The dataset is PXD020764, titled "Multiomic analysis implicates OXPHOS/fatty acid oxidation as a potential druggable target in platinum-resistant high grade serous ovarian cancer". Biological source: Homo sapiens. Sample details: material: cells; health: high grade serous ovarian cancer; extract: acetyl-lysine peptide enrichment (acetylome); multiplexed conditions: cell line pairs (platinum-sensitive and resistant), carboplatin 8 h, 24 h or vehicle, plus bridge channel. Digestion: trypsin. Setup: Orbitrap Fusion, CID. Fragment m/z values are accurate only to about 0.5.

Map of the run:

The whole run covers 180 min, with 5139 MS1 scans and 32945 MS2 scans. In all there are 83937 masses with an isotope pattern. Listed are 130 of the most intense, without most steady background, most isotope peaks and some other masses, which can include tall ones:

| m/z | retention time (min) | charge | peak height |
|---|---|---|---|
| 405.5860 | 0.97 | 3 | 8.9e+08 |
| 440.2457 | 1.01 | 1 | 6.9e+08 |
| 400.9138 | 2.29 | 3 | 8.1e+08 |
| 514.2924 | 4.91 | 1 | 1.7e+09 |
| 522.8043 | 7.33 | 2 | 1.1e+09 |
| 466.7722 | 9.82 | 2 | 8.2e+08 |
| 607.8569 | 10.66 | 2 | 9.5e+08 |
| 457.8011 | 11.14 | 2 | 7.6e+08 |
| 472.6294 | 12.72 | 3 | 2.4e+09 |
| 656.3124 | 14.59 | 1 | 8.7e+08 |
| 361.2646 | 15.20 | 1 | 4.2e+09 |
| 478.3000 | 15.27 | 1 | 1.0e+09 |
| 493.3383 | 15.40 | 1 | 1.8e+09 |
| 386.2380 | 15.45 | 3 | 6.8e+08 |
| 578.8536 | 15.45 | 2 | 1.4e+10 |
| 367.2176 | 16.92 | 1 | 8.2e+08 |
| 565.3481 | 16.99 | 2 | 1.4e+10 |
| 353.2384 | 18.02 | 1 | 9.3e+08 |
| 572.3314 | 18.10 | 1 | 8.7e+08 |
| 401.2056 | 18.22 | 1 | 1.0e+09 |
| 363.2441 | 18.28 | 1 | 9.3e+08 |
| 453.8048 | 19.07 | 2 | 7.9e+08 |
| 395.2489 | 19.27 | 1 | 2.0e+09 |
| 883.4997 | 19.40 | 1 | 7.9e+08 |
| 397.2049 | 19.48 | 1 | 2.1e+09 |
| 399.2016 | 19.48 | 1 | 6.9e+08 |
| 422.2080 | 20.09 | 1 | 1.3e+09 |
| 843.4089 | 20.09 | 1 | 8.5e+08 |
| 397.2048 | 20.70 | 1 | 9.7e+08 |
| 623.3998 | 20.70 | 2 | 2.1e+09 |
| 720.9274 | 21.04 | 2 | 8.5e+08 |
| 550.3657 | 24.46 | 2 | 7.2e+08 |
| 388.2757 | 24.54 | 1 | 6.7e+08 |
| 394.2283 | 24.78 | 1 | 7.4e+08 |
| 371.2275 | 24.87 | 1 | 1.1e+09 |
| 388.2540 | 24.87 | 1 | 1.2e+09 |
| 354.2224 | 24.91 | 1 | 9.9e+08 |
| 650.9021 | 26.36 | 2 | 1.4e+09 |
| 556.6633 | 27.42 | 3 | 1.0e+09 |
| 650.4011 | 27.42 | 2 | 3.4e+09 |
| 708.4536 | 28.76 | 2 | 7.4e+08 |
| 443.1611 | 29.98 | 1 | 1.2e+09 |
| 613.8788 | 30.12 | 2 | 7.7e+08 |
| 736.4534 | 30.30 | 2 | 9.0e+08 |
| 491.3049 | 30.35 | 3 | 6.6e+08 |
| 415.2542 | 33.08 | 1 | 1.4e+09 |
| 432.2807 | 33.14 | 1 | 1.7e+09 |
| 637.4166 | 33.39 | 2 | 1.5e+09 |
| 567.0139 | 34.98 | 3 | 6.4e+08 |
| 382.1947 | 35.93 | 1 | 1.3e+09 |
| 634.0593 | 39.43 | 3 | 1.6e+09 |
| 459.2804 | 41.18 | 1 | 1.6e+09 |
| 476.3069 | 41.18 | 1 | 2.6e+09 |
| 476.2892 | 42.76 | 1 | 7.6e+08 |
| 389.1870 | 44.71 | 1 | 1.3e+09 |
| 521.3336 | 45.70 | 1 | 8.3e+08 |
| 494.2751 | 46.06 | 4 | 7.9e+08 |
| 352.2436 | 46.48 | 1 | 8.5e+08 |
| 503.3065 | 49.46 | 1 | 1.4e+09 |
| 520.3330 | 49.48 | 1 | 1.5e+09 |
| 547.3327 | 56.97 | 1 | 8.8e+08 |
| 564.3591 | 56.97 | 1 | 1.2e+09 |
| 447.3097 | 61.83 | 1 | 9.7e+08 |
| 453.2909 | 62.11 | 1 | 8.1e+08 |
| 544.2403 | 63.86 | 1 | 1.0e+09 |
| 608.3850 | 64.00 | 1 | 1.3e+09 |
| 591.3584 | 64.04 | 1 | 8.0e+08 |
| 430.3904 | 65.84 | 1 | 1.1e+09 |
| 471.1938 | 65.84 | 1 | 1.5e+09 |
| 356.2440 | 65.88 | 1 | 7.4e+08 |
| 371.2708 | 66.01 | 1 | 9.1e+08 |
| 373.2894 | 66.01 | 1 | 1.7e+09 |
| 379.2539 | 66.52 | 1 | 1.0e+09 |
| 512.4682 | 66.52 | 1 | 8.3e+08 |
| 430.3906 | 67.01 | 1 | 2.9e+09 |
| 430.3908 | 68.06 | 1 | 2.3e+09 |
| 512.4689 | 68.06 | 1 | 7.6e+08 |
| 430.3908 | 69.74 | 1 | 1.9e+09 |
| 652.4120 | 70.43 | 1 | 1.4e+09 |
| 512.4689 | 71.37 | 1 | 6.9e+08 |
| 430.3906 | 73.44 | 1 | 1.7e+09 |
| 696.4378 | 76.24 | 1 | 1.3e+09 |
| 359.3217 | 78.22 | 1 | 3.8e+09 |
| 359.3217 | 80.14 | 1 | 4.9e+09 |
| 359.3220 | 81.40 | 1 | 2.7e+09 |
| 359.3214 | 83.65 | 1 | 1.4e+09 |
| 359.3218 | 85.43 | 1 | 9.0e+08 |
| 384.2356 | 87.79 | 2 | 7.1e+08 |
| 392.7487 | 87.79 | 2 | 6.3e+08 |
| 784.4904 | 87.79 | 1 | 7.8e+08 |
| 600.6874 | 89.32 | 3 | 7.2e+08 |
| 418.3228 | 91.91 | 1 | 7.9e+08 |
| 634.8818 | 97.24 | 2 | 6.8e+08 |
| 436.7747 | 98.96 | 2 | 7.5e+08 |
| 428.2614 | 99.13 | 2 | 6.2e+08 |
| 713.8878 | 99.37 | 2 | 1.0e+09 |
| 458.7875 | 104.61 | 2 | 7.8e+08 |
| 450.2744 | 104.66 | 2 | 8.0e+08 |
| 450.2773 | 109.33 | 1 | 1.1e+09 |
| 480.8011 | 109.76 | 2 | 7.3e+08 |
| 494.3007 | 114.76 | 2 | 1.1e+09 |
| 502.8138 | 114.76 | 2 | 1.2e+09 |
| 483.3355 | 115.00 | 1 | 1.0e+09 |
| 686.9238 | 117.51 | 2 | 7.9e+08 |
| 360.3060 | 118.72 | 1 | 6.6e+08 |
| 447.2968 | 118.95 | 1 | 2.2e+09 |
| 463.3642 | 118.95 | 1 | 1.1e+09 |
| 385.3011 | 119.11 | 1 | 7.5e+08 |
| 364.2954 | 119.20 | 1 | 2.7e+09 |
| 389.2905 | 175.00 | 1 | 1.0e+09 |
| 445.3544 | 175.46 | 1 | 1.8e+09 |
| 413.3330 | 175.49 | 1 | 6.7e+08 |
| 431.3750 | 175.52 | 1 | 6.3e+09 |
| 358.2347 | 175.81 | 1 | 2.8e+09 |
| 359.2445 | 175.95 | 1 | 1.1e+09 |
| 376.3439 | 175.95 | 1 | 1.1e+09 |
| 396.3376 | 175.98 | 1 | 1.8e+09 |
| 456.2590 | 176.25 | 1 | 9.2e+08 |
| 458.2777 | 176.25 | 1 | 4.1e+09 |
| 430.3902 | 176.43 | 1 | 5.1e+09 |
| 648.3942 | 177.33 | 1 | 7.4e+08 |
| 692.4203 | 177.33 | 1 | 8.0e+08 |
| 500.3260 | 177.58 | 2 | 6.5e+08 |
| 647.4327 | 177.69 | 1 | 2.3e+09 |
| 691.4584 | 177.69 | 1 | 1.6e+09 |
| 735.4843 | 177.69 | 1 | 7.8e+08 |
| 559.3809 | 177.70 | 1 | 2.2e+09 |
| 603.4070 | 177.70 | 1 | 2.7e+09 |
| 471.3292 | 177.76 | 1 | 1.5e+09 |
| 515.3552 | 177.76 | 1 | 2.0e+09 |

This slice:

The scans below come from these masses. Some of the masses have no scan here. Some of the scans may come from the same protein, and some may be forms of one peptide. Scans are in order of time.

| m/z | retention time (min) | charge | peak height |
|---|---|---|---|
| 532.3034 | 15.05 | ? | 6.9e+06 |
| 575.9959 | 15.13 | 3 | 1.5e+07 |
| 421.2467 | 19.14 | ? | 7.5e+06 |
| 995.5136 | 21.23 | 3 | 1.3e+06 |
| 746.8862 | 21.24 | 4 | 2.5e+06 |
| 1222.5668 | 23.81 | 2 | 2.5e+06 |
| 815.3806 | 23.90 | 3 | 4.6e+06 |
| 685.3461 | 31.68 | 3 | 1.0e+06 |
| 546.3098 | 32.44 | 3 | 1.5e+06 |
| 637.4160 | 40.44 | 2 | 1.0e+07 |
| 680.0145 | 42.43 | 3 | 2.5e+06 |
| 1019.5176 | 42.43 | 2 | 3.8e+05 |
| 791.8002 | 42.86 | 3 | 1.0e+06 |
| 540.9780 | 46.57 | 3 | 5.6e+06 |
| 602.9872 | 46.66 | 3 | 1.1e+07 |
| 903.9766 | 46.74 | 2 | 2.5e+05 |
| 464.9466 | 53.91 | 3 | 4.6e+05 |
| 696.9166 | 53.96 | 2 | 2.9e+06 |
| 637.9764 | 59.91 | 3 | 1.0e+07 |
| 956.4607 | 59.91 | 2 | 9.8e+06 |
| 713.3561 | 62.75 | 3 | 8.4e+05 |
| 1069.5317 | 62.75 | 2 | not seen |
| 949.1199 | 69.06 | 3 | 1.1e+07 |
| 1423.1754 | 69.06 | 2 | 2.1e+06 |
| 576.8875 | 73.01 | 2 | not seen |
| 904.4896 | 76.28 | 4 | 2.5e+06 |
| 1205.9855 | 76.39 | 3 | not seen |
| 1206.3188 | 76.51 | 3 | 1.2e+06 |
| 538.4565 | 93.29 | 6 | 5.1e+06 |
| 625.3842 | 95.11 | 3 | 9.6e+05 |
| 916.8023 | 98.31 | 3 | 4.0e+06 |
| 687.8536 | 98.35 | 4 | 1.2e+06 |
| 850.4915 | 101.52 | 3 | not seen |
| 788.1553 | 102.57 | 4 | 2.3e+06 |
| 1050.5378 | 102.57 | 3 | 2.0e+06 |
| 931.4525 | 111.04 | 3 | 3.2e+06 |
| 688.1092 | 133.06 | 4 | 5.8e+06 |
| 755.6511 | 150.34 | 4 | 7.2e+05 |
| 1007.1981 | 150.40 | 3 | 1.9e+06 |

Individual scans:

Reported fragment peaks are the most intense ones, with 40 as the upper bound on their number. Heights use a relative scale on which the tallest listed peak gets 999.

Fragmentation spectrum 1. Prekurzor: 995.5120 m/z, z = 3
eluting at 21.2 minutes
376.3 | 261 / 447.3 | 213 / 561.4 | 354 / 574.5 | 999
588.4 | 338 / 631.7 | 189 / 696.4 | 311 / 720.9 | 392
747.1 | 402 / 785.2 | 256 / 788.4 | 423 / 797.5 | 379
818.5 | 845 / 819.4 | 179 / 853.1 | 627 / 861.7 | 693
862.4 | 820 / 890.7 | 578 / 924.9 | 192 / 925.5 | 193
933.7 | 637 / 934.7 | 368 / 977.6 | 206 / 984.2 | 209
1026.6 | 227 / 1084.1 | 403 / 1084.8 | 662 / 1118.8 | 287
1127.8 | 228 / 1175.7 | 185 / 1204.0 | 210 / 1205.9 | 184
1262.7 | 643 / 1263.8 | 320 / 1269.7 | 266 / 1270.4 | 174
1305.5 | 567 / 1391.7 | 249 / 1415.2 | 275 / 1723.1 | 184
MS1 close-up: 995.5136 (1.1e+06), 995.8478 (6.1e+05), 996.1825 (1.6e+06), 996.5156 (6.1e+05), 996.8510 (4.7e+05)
Marked peaks:
376.3 y1+
447.3 y2+
561.4 y3+
818.5 y5+
933.7 y6+
1205.9 y9+
1175.7 b7+
588.4 b7++
890.7 b13++
1026.6 b16++
1084.1 b17++
1127.8 b18++
1269.7 b20++
1305.5 b21++
631.7 b8++ or y10++
696.4 y11++ or b9++
747.1 y12++ or b10++
788.4 b11-H2O++ or y13-H2O++
797.5 y13++ or b11++
853.1 b12-H2O++ or y14-H2O++
861.7 y14++ or b12++
925.5 b14-NH3++ or b14-H2O++
1118.8 y8+ or b18-H2O++
1262.7 y10+ or b8+
1391.7 y11+ or b9+
1723.1 b12+ or y14+
819.4 y5+ isotope
934.7 y6+ isotope
Possible sequences: {"(+229.16)-K(+229.16)EESTAASETTEGSQGDSK(+42.01)NAK(+229.16)": "confident"}
Source protein: CREB-binding protein (CREBBP, Q92793)

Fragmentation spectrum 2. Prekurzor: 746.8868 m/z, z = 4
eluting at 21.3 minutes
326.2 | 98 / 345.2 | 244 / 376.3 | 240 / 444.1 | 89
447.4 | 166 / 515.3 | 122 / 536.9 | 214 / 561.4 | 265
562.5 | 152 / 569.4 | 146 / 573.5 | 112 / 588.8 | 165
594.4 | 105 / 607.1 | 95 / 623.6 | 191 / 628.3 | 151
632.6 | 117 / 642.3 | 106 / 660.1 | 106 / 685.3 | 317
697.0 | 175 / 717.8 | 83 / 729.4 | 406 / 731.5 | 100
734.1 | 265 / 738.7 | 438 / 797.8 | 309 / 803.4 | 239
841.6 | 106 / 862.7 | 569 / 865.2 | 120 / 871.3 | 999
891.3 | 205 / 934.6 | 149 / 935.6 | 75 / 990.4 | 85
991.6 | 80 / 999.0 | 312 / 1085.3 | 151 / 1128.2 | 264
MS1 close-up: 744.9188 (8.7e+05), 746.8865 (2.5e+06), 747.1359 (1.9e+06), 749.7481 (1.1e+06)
Same neutral mass as scan 1, in a different charge state and at about the same time. Recurring here: that scan's y1+, y2+ and y3+.
Marked peaks:
376.3 y1+
447.4 y2+
561.4 y3+
731.5 y4+
990.4 y7+
685.3 y18+++
797.8 y13++ or b11++
Possible sequences: {"(+229.16)-K(+229.16)EESTAASETTEGSQGDSK(+42.01)NAK(+229.16)": "probable"}
Source protein: CREB-binding protein (CREBBP, Q92793)

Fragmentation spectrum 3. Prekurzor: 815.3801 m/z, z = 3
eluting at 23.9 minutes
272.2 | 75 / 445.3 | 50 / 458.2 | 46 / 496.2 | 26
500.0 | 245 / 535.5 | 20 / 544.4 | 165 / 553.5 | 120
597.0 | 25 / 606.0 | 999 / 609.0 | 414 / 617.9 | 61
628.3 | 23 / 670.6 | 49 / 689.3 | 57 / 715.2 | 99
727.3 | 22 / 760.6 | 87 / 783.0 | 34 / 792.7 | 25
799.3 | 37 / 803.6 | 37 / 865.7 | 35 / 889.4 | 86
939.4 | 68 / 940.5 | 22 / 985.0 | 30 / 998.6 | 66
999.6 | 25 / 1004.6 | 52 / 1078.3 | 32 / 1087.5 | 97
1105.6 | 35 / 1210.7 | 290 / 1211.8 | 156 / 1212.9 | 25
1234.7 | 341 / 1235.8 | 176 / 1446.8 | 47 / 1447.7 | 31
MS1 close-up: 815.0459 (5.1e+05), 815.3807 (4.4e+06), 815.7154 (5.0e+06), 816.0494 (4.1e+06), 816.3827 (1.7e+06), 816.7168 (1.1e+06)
Marked peaks:
272.2 y2+
458.2 y4+
628.3 y5+
998.6 y9+
500.0 y9++
1210.7 y11+
606.0 y11++
670.6 y12++
689.3 b4+
760.6 b5+
889.4 b6+
1004.6 b7+
1105.6 b8+
553.5 b8++
1234.7 b9+
1446.8 b11+
865.7 b14++
597.0 y11-H2O++
609.0 b9-H2O++
1078.3 b18-H2O++
544.4 b3-NH3+ or b8-H2O++
715.2 y6+ or b11-H2O++
999.6 y9+ isotope
1211.8 y11+ isotope
1235.8 b9+ isotope
1447.7 b11+ isotope
Possible sequences: {"(+229.16)-TETQAEDTEPDPGESK(+42.01)GEPR": "confident"}
Source protein: CREB-binding protein (CREBBP, Q92793)

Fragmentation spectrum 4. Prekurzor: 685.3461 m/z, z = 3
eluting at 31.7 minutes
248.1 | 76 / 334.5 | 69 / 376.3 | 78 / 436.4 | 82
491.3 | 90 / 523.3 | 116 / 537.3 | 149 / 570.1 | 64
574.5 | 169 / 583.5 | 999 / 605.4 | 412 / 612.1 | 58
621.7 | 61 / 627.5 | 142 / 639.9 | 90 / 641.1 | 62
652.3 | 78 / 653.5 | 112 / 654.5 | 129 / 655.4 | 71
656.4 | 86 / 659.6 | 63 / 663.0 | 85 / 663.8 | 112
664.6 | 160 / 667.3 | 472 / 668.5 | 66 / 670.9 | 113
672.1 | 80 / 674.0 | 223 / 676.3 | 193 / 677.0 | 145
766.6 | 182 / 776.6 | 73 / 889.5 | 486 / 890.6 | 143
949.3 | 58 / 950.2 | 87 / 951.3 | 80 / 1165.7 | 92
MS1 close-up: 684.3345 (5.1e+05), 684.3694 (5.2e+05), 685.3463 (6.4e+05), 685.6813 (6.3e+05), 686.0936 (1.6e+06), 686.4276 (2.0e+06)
Marked peaks:
376.3 y1+
523.3 y2+
491.3 y5++
1165.7 y7+
583.5 y7++
639.9 y8++
776.6 b5+
889.5 b6+
537.3 b8++
766.6 b11++
574.5 y7-H2O++
436.4 b6-H2O++
890.6 b6+ isotope
Possible sequences: {"(+229.16)-NANC(+57.02)SLPSC(+57.02)QK(+42.01)M(+15.99)K(+229.16)": "probable"}
Source protein: CREB-binding protein (CREBBP, Q92793) (or a close relative)

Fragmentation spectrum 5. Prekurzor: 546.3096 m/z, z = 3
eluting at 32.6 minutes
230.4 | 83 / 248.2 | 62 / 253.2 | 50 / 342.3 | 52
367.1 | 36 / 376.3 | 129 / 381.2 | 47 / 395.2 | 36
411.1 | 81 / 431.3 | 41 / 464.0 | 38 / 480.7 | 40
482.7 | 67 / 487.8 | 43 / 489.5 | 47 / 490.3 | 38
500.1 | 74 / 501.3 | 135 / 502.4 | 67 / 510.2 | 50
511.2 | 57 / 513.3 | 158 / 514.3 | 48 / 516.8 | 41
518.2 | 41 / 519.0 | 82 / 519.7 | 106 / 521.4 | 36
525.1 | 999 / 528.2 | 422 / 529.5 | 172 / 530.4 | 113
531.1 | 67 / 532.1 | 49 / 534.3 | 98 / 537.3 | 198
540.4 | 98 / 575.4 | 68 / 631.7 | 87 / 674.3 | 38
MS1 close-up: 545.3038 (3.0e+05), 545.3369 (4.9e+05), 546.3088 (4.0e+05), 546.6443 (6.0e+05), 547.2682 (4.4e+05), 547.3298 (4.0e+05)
Marked peaks:
376.3 y1+
513.3 y2+
631.7 b8++
540.4 p-H2O+++
514.3 y2+ isotope
Possible sequences: {"(+229.16)-LYATM(+15.99)EK(+42.01)HK(+229.16)": "probable"}
Source protein: CREB-binding protein (CREBBP, Q92793) (or a close relative)

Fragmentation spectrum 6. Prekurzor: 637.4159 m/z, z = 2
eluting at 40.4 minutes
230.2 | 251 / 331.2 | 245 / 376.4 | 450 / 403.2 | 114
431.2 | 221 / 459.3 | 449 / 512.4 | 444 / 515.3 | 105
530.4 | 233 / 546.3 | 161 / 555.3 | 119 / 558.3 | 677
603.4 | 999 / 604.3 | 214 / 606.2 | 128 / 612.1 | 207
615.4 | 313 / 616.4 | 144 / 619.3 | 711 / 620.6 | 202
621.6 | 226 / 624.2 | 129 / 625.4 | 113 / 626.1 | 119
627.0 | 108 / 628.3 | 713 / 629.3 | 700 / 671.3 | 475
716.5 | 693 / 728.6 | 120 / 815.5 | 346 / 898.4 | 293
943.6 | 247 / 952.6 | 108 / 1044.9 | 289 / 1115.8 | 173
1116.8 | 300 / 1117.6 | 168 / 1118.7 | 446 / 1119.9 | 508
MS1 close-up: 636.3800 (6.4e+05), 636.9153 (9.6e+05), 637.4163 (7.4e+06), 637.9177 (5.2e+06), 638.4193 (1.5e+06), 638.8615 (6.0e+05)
Marked peaks:
376.4 y1+
546.3 y2+
603.4 y3+
716.5 y4+
815.5 y5+
943.6 y6+
331.2 b1+
459.3 b2+
558.3 b3+
671.3 b4+
728.6 b5+
898.4 b6+
431.2 a2+
530.4 a3+
628.3 p-H2O++
604.3 y3+ isotope
Possible sequences: {"(+229.16)-TQVLGK(+42.01)K(+229.16)": "confident"}
Source protein: Phosphorylated adapter RNA export protein (PHAX, Q9H814)

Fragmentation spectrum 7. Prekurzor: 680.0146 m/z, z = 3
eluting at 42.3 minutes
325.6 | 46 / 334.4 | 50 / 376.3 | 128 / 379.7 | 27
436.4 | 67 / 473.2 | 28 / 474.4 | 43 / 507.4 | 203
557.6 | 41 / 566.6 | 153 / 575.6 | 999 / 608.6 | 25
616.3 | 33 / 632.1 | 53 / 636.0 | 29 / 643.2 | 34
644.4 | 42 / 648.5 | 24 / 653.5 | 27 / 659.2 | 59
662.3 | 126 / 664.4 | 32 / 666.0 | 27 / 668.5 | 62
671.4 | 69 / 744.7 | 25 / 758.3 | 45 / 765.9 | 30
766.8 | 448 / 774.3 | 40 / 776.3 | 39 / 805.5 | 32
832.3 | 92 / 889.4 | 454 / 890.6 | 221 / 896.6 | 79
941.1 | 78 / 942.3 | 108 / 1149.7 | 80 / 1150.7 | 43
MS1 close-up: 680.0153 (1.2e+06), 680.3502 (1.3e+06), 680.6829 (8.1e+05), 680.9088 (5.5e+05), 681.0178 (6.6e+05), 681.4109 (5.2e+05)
Against scan 4, this peptide measures about 15.99 Da lighter. Recurring here: that scan's b5+, b6+, b11++ and y1+. Moved by the same mass, divided by the ion's charge: that scan's y2+ to 507.4, y7+ to 1149.7, y7++ to 575.6, y8++ to 632.1.
Marked peaks:
376.3 y1+
507.4 y2+
805.5 y4+
1149.7 y7+
575.6 y7++
632.1 y8++
776.3 b5+
889.4 b6+
766.8 b11++
832.3 b12++
671.4 b4-H2O+
758.3 b5-H2O+
436.4 b6-H2O++
566.6 y7-H2O++ or y7-NH3++
1150.7 y7+ isotope
Possible sequences: {"(+229.16)-NANC(+57.02)SLPSC(+57.02)QK(+42.01)MK(+229.16)": "probable"}
Source protein: CREB-binding protein (CREBBP, Q92793) (or a close relative)

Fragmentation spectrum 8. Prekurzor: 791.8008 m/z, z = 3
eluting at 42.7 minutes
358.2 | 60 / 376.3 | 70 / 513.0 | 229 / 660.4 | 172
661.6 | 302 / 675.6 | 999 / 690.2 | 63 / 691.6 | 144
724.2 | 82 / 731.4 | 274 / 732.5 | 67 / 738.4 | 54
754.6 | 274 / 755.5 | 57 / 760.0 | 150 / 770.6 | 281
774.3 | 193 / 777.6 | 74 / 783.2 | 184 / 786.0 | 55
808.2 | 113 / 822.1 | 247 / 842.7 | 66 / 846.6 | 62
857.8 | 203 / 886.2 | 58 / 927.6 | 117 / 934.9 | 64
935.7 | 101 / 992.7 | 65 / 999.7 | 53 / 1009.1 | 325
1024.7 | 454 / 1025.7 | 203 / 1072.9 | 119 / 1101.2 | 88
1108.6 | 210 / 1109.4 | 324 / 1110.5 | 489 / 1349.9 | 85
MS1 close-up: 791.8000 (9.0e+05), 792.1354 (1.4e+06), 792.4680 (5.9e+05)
Marked peaks:
376.3 y1+
660.4 y4+
731.4 y5+
927.6 y7+
1024.7 y8+
513.0 y8++
691.6 y9++
842.7 y12++
358.2 b1+
777.6 b5+
675.6 b8++
724.2 b9++
822.1 b11++
857.8 b12++
886.2 b13++
786.0 p-H2O+++
732.5 y5+ isotope
1025.7 y8+ isotope
Possible sequences: {"(+229.16)-QFGQSSQK(+229.16)PPVAGGK(+42.01)K(+229.16)": "confident"}
Source protein: Phosphorylated adapter RNA export protein (PHAX, Q9H814)

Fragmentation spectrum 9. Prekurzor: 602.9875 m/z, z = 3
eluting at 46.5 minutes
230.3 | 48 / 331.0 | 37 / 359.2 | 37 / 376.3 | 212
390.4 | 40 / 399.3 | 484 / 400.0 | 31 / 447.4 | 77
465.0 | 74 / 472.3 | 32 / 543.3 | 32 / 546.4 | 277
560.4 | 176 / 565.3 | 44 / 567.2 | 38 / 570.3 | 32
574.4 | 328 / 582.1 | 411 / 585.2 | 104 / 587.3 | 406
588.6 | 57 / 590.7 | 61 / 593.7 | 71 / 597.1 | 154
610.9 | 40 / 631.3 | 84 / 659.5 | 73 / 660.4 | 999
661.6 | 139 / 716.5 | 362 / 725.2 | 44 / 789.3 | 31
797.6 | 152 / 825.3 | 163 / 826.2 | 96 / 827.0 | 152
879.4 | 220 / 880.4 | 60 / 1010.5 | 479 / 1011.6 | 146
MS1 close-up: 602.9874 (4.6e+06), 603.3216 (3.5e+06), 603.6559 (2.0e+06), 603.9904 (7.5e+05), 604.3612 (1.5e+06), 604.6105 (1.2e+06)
Marked peaks:
376.3 y1+
546.4 y2+
660.4 y4+
797.6 y5+
399.3 y5++
465.0 y6++
610.9 y8++
472.3 b2+
587.3 b3+
879.4 b5+
1010.5 b6+
574.4 b7++
631.3 b9++
659.5 y9-H2O++
565.3 b7-H2O++
593.7 b8-H2O++
716.5 b10++ or b4+
597.1 p-H2O+++
661.6 y4+ isotope
880.4 b5+ isotope
1011.6 b6+ isotope
Possible sequences: {"(+229.16)-ELDEYMHGGK(+42.01)K(+229.16)": "confident"}
Source protein: Phosphorylated adapter RNA export protein (PHAX, Q9H814)

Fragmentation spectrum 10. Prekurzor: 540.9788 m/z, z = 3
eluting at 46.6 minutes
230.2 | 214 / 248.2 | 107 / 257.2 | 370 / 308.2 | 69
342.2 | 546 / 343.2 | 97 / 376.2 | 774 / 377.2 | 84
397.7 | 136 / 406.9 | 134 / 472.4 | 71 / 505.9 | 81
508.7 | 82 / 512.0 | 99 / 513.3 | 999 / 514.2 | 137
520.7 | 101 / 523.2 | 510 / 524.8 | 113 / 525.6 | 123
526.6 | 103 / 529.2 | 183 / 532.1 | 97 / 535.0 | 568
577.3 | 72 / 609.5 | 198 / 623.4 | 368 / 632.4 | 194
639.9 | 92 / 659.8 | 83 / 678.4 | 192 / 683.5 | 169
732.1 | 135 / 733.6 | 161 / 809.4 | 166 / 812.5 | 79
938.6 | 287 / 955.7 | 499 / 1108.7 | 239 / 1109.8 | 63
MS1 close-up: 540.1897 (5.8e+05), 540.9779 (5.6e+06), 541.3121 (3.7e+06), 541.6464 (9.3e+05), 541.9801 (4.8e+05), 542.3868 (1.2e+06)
Relative to scan 5, this peptide measures about 15.99 Da lighter. The peaks in common include that scan's y1+ and y2+. Shifted by that mass, divided by the ion's charge: scan 5's b8++ to 623.4.
Marked peaks:
376.2 y1+
513.3 y2+
257.2 y2++
683.5 y3+
342.2 y3++
812.5 y4+
406.9 y4++
472.4 y5++
523.2 y6++
639.9 y8++
577.3 b3+
678.4 b4+
809.4 b5+
938.6 b6+
1108.7 b7+
623.4 b8++
397.7 y4-H2O++
535.0 p-H2O+++
377.2 y1+ isotope
514.2 y2+ isotope
1109.8 b7+ isotope
Possible sequences: {"(+229.16)-LYATMEK(+42.01)HK(+229.16)": "confident"}
Source protein: CREB-binding protein (CREBBP, Q92793) (or a close relative)

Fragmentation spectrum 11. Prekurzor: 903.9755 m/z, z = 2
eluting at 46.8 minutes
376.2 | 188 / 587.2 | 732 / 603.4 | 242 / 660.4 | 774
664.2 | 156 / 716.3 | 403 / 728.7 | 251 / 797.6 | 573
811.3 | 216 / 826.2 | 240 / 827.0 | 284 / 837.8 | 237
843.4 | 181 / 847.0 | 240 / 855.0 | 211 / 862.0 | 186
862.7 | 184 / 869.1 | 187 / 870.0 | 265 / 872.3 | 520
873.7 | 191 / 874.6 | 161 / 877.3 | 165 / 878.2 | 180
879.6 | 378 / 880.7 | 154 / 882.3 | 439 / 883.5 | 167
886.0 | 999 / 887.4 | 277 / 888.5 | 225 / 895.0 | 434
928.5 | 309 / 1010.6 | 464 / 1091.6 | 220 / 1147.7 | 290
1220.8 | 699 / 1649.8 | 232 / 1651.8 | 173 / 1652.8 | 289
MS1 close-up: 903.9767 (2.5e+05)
The same neutral mass as scan 9, at another charge and at about the same time. The peaks in common include scan 9's b3+, b5+, b6+, y1+, y4+ and y5+.
Marked peaks:
376.2 y1+
603.4 y3+
660.4 y4+
797.6 y5+
928.5 y6+
1091.6 y7+
1220.8 y8+
587.2 b3+
716.3 b4+
879.6 b5+
1010.6 b6+
1147.7 b7+
895.0 p-H2O++
880.7 b5+ isotope
Possible sequences: {"(+229.16)-ELDEYMHGGK(+42.01)K(+229.16)": "confident"}
Source protein: Phosphorylated adapter RNA export protein (PHAX, Q9H814)

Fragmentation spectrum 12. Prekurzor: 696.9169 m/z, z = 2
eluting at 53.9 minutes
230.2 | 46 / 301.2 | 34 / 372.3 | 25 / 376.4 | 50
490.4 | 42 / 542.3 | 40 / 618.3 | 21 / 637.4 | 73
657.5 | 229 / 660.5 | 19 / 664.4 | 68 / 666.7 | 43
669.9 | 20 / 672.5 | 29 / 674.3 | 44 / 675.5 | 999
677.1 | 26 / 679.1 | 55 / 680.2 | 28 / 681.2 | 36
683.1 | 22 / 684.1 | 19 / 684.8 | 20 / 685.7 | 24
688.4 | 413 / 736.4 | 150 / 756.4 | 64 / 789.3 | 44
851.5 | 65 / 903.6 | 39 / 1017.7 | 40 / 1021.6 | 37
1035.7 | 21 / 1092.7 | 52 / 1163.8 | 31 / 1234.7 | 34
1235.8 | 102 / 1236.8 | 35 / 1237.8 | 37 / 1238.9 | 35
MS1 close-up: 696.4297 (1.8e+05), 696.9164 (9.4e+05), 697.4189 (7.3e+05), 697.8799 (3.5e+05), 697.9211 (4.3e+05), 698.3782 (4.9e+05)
Marked peaks:
376.4 y1+
490.4 y2+
637.4 y3+
736.4 y4+
851.5 y5+
1021.6 y6+
1092.7 y7+
301.2 b1+
372.3 b2+
542.3 b3+
657.5 b4+
756.4 b5+
903.6 b6+
1017.7 b7+
688.4 p-H2O++
Possible sequences: {"(+229.16)-AAK(+42.01)DVFNK(+229.16)": "confident"}
Source protein: Non-selective voltage-gated ion channel VDAC3 (VDAC3, Q9Y277)

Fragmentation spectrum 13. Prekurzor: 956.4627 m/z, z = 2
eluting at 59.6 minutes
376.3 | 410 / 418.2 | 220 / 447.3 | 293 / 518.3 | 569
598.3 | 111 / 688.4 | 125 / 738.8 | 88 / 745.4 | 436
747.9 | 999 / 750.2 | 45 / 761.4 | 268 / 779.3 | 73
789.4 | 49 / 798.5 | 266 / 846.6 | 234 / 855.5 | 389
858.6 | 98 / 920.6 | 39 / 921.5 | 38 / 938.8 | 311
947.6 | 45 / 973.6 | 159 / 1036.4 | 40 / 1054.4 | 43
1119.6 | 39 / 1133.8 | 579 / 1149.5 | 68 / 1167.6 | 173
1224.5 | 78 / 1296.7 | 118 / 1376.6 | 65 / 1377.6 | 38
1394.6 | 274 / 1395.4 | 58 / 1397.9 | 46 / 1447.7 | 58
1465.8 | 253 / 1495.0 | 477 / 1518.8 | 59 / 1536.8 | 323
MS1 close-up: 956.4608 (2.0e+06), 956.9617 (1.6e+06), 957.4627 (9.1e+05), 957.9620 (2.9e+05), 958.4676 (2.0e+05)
Marked peaks:
376.3 y1+
447.3 y2+
518.3 y3+
688.4 y4+
745.4 y5+
858.6 y6+
973.6 y7+
1133.8 y8+
1296.7 y9+
1397.9 y10+
1495.0 y11+
747.9 y11++
798.5 y12++
855.5 y13++
418.2 b3+
779.3 b6+
1054.4 b8+
1167.6 b9+
1224.5 b10+
1394.6 b11+
1465.8 b12+
1536.8 b13+
789.4 y12-H2O++
846.6 y13-H2O++
598.3 b5-H2O+
761.4 b6-H2O+
1036.4 b8-H2O+
1149.5 b9-H2O+
1376.6 b11-H2O+
1447.7 b12-H2O+
1518.8 b13-H2O+
947.6 p-H2O++
1395.4 b11+ isotope
Possible sequences: {"(+42.01)-C(+57.02)NTPTYC(+57.02)DLGK(+42.01)AAK(+229.16)": "confident"}
Source protein: Non-selective voltage-gated ion channel VDAC3 (VDAC3, Q9Y277)

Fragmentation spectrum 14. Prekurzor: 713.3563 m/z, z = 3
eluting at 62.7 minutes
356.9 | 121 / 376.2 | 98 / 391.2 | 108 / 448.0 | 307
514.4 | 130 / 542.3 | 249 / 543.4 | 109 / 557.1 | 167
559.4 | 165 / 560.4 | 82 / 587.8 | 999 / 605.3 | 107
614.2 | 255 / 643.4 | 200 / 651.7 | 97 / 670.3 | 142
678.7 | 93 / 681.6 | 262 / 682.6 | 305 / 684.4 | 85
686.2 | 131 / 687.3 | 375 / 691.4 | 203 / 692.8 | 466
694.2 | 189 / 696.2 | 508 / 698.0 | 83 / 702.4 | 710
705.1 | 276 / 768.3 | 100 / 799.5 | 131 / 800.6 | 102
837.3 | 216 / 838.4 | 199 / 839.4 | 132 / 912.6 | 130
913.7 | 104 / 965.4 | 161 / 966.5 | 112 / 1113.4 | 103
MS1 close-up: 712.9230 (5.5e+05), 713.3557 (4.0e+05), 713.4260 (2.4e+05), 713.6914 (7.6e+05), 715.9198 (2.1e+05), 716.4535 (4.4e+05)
Marked peaks:
837.3 y7+
965.4 y8+
557.1 y9++
614.2 y10++
670.3 y11++
542.3 b3+
356.9 b4++
799.5 b5+
912.6 b6+
587.8 b8++
651.7 b9++
684.4 a4+
543.4 b3+ isotope
966.5 y8+ isotope
Possible sequences: {"(+229.16)-QAIK(+42.01)SLNFQEDDDTSR": "probable"}
Source protein: Phosphorylated adapter RNA export protein (PHAX, Q9H814)

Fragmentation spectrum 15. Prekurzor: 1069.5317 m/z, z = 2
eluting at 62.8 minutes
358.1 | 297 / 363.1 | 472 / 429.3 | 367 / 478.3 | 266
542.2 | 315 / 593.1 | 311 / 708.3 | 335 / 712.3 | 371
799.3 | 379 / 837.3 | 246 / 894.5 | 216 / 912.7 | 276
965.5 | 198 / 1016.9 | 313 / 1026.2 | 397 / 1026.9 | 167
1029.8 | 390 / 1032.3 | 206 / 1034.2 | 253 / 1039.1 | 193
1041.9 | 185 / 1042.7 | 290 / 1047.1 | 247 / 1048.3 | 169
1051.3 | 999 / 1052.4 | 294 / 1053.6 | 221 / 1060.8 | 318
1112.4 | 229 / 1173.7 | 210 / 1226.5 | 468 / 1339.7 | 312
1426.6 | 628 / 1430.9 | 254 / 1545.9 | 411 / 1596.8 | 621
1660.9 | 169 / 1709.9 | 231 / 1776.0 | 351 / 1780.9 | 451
The same neutral mass as scan 14, at another charge and at about the same time. Recurring here: scan 14's b3+, b6+, y7+ and y8+.
Marked peaks:
363.1 y3+
478.3 y4+
593.1 y5+
708.3 y6+
837.3 y7+
965.5 y8+
1112.4 y9+
1226.5 y10+
1339.7 y11+
1426.6 y12+
1596.8 y13+
1709.9 y14+
1780.9 y15+
358.1 b1+
429.3 b2+
542.2 b3+
712.3 b4+
912.7 b6+
1026.9 b7+
1173.7 b8+
1430.9 b10+
1545.9 b11+
1660.9 b12+
1776.0 b13+
894.5 b6-H2O+
799.3 b5+ or y13++
1060.8 p-H2O++
Possible sequences: {"(+229.16)-QAIK(+42.01)SLNFQEDDDTSR": "confident"}
Source protein: Phosphorylated adapter RNA export protein (PHAX, Q9H814)

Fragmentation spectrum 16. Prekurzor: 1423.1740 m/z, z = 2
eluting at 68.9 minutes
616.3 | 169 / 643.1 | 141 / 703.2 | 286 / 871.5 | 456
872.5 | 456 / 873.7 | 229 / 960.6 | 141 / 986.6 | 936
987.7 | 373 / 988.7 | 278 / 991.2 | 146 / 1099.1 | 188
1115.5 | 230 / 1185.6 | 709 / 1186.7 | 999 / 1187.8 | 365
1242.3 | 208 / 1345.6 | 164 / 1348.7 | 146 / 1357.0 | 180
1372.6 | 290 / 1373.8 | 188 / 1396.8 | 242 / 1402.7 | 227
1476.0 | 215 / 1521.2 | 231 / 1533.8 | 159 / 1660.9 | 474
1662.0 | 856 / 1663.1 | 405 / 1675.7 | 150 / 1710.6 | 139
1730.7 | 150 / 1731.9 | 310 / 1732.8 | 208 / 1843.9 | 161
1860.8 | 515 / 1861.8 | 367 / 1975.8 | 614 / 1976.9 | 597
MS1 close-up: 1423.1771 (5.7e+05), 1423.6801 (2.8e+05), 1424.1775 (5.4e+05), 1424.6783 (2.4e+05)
Marked peaks:
616.3 y5+
703.2 y6+
960.6 y8+
1185.6 y10+
1730.7 y16+
871.5 b6+
986.6 b7+
1115.5 b8+
1660.9 b14+
987.7 b7+ isotope
Possible sequences: {"(+229.16)-WGLGLDDEGSSQGEPQSK(+42.01)SPQESR": "probable"}
Source protein: CREB-binding protein (CREBBP, Q92793)

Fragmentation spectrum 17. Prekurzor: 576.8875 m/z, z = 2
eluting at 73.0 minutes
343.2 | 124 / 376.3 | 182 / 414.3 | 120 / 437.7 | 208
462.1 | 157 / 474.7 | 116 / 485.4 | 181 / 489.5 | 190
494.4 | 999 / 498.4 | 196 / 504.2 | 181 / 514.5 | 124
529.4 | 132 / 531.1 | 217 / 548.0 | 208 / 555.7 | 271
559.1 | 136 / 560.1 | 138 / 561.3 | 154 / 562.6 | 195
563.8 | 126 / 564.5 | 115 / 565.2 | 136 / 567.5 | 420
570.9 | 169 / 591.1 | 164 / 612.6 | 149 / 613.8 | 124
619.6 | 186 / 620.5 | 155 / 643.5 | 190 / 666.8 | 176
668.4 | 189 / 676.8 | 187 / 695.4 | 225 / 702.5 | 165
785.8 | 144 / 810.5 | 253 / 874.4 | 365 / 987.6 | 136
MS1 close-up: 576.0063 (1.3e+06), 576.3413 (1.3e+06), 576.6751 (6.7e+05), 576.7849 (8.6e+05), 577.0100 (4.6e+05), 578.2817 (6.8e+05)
Marked peaks:
668.4 y5+
810.5 y7+
343.2 b1+
414.3 b2+
485.4 b3+
695.4 b5+
567.5 p-H2O++
Possible sequences: {"(+229.16)-LAAPLLK(+42.01)R": "confident"}
Source protein: Delta-1-pyrroline-5-carboxylate synthase (ALDH18A1, P54886)

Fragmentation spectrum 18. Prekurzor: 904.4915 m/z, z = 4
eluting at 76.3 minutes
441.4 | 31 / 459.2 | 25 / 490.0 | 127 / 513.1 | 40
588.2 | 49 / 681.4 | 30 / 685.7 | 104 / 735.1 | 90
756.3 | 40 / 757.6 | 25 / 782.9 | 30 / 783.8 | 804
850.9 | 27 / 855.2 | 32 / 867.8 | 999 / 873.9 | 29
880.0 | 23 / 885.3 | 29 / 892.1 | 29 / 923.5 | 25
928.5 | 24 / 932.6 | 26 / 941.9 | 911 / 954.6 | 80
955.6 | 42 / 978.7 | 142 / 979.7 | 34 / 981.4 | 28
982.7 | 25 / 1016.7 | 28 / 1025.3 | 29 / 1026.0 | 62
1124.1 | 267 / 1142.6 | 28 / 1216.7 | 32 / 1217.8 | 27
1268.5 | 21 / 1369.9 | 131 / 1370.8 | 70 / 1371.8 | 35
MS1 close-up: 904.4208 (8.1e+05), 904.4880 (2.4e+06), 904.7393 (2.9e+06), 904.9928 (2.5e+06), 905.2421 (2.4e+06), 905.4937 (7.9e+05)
Marked peaks:
978.7 y10+
490.0 y10++
735.1 y15++
783.8 y16++
867.8 y18++
459.2 b2+
954.6 b7+
1142.6 b9+
1369.9 b11+
685.7 b11++
892.1 b15++
941.9 b16++
955.6 b7+ isotope
979.7 y10+ isotope
1370.8 b11+ isotope
Possible sequences: {"(+229.16)-TQPPTTVSTGK(+42.01)PTSQVPAPPPPAQPPPAAVEAAR": "probable"}
Source protein: CREB-binding protein (CREBBP, Q92793)

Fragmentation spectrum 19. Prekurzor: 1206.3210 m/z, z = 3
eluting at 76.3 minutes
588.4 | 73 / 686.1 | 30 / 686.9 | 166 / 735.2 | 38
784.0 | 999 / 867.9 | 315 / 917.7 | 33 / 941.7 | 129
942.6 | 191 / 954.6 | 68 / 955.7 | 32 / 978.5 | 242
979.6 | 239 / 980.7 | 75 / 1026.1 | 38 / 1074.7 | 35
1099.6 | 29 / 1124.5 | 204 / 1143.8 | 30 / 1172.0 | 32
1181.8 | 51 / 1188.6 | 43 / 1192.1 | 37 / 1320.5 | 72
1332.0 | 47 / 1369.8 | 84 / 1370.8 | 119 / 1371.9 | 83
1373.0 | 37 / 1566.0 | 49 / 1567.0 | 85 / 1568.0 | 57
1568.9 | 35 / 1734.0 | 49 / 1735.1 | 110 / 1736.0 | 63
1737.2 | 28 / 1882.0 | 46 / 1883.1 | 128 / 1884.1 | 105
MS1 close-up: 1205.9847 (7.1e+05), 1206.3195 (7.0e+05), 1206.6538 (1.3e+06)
Marked peaks:
978.5 y10+
735.2 y15++
1566.0 y16+
1734.0 y18+
867.9 y18++
954.6 b7+
1369.8 b11+
1882.0 b16+
941.7 b16++
1181.8 b10-H2O+
955.7 b7+ isotope
Possible sequences: {"(+229.16)-TQPPTTVSTGK(+42.01)PTSQVPAPPPPAQPPPAAVEAAR at M+2": "probable"}
Source protein: CREB-binding protein (CREBBP, Q92793)

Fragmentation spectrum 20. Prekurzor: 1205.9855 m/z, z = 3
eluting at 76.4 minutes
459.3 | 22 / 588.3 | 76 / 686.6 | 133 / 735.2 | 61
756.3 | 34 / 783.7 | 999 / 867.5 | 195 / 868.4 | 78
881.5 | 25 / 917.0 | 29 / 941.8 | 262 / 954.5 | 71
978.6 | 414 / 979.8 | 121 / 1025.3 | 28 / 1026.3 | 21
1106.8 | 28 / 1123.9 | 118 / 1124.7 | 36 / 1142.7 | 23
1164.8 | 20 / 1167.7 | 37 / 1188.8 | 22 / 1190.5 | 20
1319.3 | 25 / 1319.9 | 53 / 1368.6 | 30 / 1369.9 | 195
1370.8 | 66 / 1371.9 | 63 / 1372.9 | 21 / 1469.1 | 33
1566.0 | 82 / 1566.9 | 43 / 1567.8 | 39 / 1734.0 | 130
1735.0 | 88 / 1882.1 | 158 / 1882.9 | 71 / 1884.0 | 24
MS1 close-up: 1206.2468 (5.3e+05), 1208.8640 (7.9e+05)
Marked peaks:
881.5 y9+
978.6 y10+
1106.8 y11+
686.6 y14++
735.2 y15++
1566.0 y16+
783.7 y16++
1734.0 y18+
867.5 y18++
917.0 y19++
1123.9 y23++
459.3 b2+
954.5 b7+
1142.7 b9+
1369.9 b11+
1882.1 b16+
941.8 b16++
1319.3 b24++
1370.8 b11+ isotope
1566.9 y16+ isotope
1735.0 y18+ isotope
1882.9 b16+ isotope
Possible sequences: {"(+229.16)-TQPPTTVSTGK(+42.01)PTSQVPAPPPPAQPPPAAVEAAR at M+1": "probable"}
Source protein: CREB-binding protein (CREBBP, Q92793)

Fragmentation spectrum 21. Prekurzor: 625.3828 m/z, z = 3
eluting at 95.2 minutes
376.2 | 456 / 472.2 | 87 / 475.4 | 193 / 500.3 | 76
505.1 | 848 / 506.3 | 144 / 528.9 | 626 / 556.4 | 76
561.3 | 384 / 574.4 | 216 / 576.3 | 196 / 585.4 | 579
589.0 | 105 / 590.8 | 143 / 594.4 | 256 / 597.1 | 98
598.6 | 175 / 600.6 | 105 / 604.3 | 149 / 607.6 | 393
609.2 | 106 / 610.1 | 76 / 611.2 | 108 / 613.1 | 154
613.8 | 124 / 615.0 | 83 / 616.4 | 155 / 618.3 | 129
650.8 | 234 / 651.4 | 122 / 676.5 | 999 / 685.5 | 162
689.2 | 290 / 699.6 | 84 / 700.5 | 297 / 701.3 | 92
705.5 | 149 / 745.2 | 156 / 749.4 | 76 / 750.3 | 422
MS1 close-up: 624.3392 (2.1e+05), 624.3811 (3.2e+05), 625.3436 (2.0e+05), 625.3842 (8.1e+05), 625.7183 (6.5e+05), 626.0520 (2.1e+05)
Marked peaks:
376.2 y1+
505.1 y2+
618.3 y3+
705.5 y4+
472.2 b6++
528.9 b7++
585.4 b8++
750.3 b11++
676.5 b10-H2O++
685.5 b10++ or y10-H2O++
Possible sequences: {"(+229.16)-SK(+42.01)LQSQLLSLEK(+229.16)": "confident"}
Source protein: Dynamin-2 (DNM2, P50570)

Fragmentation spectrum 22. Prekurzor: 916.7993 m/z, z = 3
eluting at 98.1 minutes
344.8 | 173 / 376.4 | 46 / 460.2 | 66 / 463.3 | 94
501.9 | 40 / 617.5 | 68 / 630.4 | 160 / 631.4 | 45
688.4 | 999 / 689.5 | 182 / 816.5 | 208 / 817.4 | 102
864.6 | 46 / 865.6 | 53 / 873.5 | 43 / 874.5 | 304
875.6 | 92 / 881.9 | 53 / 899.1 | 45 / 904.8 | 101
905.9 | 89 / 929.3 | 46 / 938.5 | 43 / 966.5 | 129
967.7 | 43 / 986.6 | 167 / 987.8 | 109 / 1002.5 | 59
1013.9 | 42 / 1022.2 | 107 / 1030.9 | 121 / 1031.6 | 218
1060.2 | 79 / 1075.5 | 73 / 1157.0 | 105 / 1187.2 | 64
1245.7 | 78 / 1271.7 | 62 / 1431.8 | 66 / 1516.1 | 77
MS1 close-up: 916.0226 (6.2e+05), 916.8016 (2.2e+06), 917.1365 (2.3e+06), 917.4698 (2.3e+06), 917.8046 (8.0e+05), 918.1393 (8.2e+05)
Marked peaks:
376.4 y1+
463.3 y2+
688.4 y4+
344.8 y4++
817.4 y5+
874.5 y6+
1002.5 y7+
501.9 y7++
617.5 y10++
881.9 y15++
1060.2 y18++
460.2 b2+
630.4 b3+
816.5 b4+
873.5 b5+
986.6 b6+
1271.7 b9+
966.5 b16++
1030.9 b17++
1187.2 b20++
1022.2 b17-H2O++
631.4 b3+ isotope
689.5 y4+ isotope
875.6 y6+ isotope
987.8 b6+ isotope
Possible sequences: {"(+229.16)-MVK(+42.01)WGLGLDDEGSSQGEPQSK(+229.16)": "confident"}
Source protein: CREB-binding protein (CREBBP, Q92793)

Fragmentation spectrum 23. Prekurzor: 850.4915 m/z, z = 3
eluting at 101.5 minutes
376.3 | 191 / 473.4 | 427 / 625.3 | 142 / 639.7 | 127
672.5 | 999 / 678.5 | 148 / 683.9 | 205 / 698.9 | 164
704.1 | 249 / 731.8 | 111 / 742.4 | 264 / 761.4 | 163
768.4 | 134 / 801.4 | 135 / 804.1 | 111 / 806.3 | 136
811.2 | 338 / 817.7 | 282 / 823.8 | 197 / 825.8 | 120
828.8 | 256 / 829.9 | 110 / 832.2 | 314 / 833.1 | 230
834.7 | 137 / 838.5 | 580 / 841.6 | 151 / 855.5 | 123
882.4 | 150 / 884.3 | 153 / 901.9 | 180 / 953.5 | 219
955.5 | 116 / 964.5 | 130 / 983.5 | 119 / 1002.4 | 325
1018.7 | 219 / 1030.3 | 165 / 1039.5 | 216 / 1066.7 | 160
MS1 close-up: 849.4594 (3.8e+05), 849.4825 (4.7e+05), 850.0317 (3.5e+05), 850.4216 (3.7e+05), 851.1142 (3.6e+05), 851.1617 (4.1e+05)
Marked peaks:
376.3 y1+
473.4 y2+
768.4 y5+
882.4 y6+
953.5 y7+
1066.7 y8+
855.5 b6+
983.5 b7+
834.7 b15++
1039.5 b19++
1030.3 b19-H2O++
742.4 b5+ or b13++
Possible sequences: {"(+229.16)-AALWALQGGTSVVIANGTHPK(+229.16)": "probable"}
Source protein: Delta-1-pyrroline-5-carboxylate synthase (ALDH18A1, P54886)

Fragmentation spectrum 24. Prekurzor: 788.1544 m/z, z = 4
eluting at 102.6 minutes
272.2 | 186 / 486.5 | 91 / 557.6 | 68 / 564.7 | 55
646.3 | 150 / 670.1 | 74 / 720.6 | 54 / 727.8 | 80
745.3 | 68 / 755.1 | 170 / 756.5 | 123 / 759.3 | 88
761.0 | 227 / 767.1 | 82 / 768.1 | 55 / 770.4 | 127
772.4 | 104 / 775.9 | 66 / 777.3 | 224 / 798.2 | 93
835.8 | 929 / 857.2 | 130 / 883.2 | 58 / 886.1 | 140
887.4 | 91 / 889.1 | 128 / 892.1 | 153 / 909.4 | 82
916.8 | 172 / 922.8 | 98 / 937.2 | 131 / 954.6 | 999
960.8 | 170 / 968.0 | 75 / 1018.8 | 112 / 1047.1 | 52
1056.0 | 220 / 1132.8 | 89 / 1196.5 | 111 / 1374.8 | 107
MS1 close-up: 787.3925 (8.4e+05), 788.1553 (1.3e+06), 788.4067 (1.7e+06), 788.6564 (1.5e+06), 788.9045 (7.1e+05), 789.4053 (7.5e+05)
Marked peaks:
272.2 y2+
646.3 y5+
759.3 y6+
887.4 y7+
670.1 b7++
720.6 b8++
777.3 b9++
857.2 b10++
937.2 b11++
1047.1 b13++
755.1 b14+++
1196.5 b15++
835.8 b16+++
889.1 b17+++
922.8 b18+++
954.6 b19-NH3+++ or b19-H2O+++
1018.8 b12++ or y16++
Possible sequences: {"(+229.16)-K(+229.16)YEFSPQTLC(+57.02)C(+57.02)YGK(+42.01)QLC(+57.02)TIPR": "confident"}
Source protein: CREB-binding protein (CREBBP, Q92793)

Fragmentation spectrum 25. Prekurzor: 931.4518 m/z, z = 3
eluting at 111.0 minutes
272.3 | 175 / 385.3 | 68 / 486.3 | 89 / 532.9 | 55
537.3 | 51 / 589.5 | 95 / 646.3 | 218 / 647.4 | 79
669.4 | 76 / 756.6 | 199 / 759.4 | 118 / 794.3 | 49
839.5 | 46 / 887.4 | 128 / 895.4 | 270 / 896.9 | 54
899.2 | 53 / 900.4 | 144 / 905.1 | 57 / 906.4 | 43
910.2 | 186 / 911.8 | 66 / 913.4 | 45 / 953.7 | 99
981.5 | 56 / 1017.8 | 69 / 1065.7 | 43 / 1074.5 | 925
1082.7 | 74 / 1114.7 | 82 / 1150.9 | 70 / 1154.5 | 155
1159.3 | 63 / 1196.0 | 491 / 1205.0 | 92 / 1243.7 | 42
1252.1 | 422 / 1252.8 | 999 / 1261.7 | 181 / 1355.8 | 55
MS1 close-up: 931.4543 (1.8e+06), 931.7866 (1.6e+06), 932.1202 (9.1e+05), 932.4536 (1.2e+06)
Compared with scan 24, the neutral mass is about 357.25 Da lighter. Shared peaks include that scan's y2+, y5+, y6+ and y7+. Shifted by that mass, divided by the ion's charge: scan 24's b15++ to 1017.8 (b14++ here).
Marked peaks:
272.3 y2+
385.3 y3+
486.3 y4+
646.3 y5+
759.4 y6+
887.4 y7+
1114.7 y9+
906.4 y14++
669.4 b3+
756.6 b4+
981.5 b6+
1082.7 b7+
1355.8 b9+
953.7 b13++
1017.8 b14++
1074.5 b15++
1154.5 b16++
1205.0 b17++
1252.1 b18-H2O++
647.4 y5+ isotope
Possible sequences: {"(+229.16)-YEFSPQTLC(+57.02)C(+57.02)YGK(+42.01)QLC(+57.02)TIPR": "confident"}
Source protein: CREB-binding protein (CREBBP, Q92793)

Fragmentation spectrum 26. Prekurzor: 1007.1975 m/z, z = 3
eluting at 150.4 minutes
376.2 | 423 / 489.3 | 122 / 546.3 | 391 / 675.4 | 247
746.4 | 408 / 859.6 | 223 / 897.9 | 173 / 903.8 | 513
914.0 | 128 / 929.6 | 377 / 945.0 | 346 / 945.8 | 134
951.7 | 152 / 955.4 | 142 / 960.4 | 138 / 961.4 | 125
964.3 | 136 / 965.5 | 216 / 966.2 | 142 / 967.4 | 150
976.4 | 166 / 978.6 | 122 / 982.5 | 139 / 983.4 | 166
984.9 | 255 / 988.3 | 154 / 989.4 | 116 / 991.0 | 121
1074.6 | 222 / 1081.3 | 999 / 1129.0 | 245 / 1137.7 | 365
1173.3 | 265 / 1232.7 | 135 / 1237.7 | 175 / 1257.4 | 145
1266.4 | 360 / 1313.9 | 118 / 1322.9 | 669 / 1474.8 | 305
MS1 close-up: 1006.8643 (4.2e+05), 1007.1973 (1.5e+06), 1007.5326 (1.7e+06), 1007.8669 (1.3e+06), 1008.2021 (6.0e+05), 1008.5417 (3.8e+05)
Marked peaks:
376.2 y1+
489.3 y2+
546.3 y3+
675.4 y4+
859.6 y6+
945.0 y14++
1074.6 b7+
1232.7 b9+
1474.8 b11+
1081.3 b16++
1173.3 b18++
1237.7 b19++
1266.4 b20++
1322.9 b21++
746.4 b4+ or y5+
1137.7 y18++ or b17++
Possible sequences: {"(+229.16)-WNTDNTLGTEISWENK(+42.01)LAEGLK(+229.16)": "confident"}
Source protein: Non-selective voltage-gated ion channel VDAC3 (VDAC3, Q9Y277)

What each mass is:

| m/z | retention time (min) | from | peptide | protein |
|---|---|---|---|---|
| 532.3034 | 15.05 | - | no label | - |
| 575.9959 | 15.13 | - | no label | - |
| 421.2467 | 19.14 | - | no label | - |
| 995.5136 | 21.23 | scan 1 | (+229.16)-K(+229.16)EESTAASETTEGSQGDSK(+42.01)NAK(+229.16) | CREBBP |
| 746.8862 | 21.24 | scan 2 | (+229.16)-K(+229.16)EESTAASETTEGSQGDSK(+42.01)NAK(+229.16) | CREBBP |
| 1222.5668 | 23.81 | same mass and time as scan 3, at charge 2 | (+229.16)-TETQAEDTEPDPGESK(+42.01)GEPR | CREBBP |
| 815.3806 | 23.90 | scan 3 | (+229.16)-TETQAEDTEPDPGESK(+42.01)GEPR | CREBBP |
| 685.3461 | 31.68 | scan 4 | (+229.16)-NANC(+57.02)SLPSC(+57.02)QK(+42.01)M(+15.99)K(+229.16) | CREBBP (or a close relative) |
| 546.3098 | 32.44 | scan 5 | (+229.16)-LYATM(+15.99)EK(+42.01)HK(+229.16) | CREBBP (or a close relative) |
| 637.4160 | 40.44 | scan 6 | (+229.16)-TQVLGK(+42.01)K(+229.16) | PHAX |
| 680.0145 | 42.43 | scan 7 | (+229.16)-NANC(+57.02)SLPSC(+57.02)QK(+42.01)MK(+229.16) | CREBBP (or a close relative) |
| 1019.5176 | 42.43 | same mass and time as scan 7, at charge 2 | (+229.16)-NANC(+57.02)SLPSC(+57.02)QK(+42.01)MK(+229.16) | CREBBP (or a close relative) |
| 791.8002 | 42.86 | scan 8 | (+229.16)-QFGQSSQK(+229.16)PPVAGGK(+42.01)K(+229.16) | PHAX |
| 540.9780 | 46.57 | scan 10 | (+229.16)-LYATMEK(+42.01)HK(+229.16) | CREBBP (or a close relative) |
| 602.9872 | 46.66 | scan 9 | (+229.16)-ELDEYMHGGK(+42.01)K(+229.16) | PHAX |
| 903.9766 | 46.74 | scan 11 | (+229.16)-ELDEYMHGGK(+42.01)K(+229.16) | PHAX |
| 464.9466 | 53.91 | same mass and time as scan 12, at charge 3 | (+229.16)-AAK(+42.01)DVFNK(+229.16) | VDAC3 |
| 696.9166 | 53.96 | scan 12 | (+229.16)-AAK(+42.01)DVFNK(+229.16) | VDAC3 |
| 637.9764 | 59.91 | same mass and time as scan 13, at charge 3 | (+42.01)-C(+57.02)NTPTYC(+57.02)DLGK(+42.01)AAK(+229.16) | VDAC3 |
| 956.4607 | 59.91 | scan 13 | (+42.01)-C(+57.02)NTPTYC(+57.02)DLGK(+42.01)AAK(+229.16) | VDAC3 |
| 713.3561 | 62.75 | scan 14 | (+229.16)-QAIK(+42.01)SLNFQEDDDTSR | PHAX |
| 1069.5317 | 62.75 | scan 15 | (+229.16)-QAIK(+42.01)SLNFQEDDDTSR | PHAX |
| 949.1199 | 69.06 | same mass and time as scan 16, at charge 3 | (+229.16)-WGLGLDDEGSSQGEPQSK(+42.01)SPQESR | CREBBP |
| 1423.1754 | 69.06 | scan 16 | (+229.16)-WGLGLDDEGSSQGEPQSK(+42.01)SPQESR | CREBBP |
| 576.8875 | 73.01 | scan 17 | (+229.16)-LAAPLLK(+42.01)R | ALDH18A1 |
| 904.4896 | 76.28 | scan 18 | (+229.16)-TQPPTTVSTGK(+42.01)PTSQVPAPPPPAQPPPAAVEAAR | CREBBP |
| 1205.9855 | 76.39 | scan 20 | (+229.16)-TQPPTTVSTGK(+42.01)PTSQVPAPPPPAQPPPAAVEAAR at M+1 | CREBBP |
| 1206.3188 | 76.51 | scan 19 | (+229.16)-TQPPTTVSTGK(+42.01)PTSQVPAPPPPAQPPPAAVEAAR at M+2 | CREBBP |
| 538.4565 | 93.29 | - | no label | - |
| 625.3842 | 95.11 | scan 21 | (+229.16)-SK(+42.01)LQSQLLSLEK(+229.16) | DNM2 |
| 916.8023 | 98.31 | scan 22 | (+229.16)-MVK(+42.01)WGLGLDDEGSSQGEPQSK(+229.16) | CREBBP |
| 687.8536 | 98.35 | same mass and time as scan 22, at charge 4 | (+229.16)-MVK(+42.01)WGLGLDDEGSSQGEPQSK(+229.16) | CREBBP |
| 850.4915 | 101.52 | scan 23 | (+229.16)-AALWALQGGTSVVIANGTHPK(+229.16) | ALDH18A1 |
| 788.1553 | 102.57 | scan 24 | (+229.16)-K(+229.16)YEFSPQTLC(+57.02)C(+57.02)YGK(+42.01)QLC(+57.02)TIPR | CREBBP |
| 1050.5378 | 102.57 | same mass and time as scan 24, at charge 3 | (+229.16)-K(+229.16)YEFSPQTLC(+57.02)C(+57.02)YGK(+42.01)QLC(+57.02)TIPR | CREBBP |
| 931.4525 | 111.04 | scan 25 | (+229.16)-YEFSPQTLC(+57.02)C(+57.02)YGK(+42.01)QLC(+57.02)TIPR | CREBBP |
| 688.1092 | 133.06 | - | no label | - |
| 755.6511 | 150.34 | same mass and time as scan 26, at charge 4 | (+229.16)-WNTDNTLGTEISWENK(+42.01)LAEGLK(+229.16) | VDAC3 |
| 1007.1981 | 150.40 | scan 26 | (+229.16)-WNTDNTLGTEISWENK(+42.01)LAEGLK(+229.16) | VDAC3 |

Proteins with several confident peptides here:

- Scans 1, 2, 3, 4, 5, 7, 10, 16, 18, 19, 20, 22, 24 and 25: 9 peptides of CREB-binding protein (CREBBP, Q92793). These scans cover residues 999-1018, 1203-1223, 1565-1586, 1621-1629, 1742-1768, 1787-1799 and 1927-1960 of its 2442 residues. 2 of the peptides could also come from a close relative.
- Scans 6, 8, 9, 11, 14 and 15: 4 peptides of Phosphorylated adapter RNA export protein (PHAX, Q9H814). These scans cover residues 98-113, 174-184, 327-333 and 336-351 of its 394 residues.
- Scans 12, 13 and 26: 3 peptides of Non-selective voltage-gated ion channel VDAC3 (VDAC3, Q9Y277). These scans cover residues 2-20 and 75-96 of its 283 residues.
- Scans 17 and 23: 2 peptides of Delta-1-pyrroline-5-carboxylate synthase (ALDH18A1, P54886). These scans cover residues 314-334 and 418-425 of its 795 residues.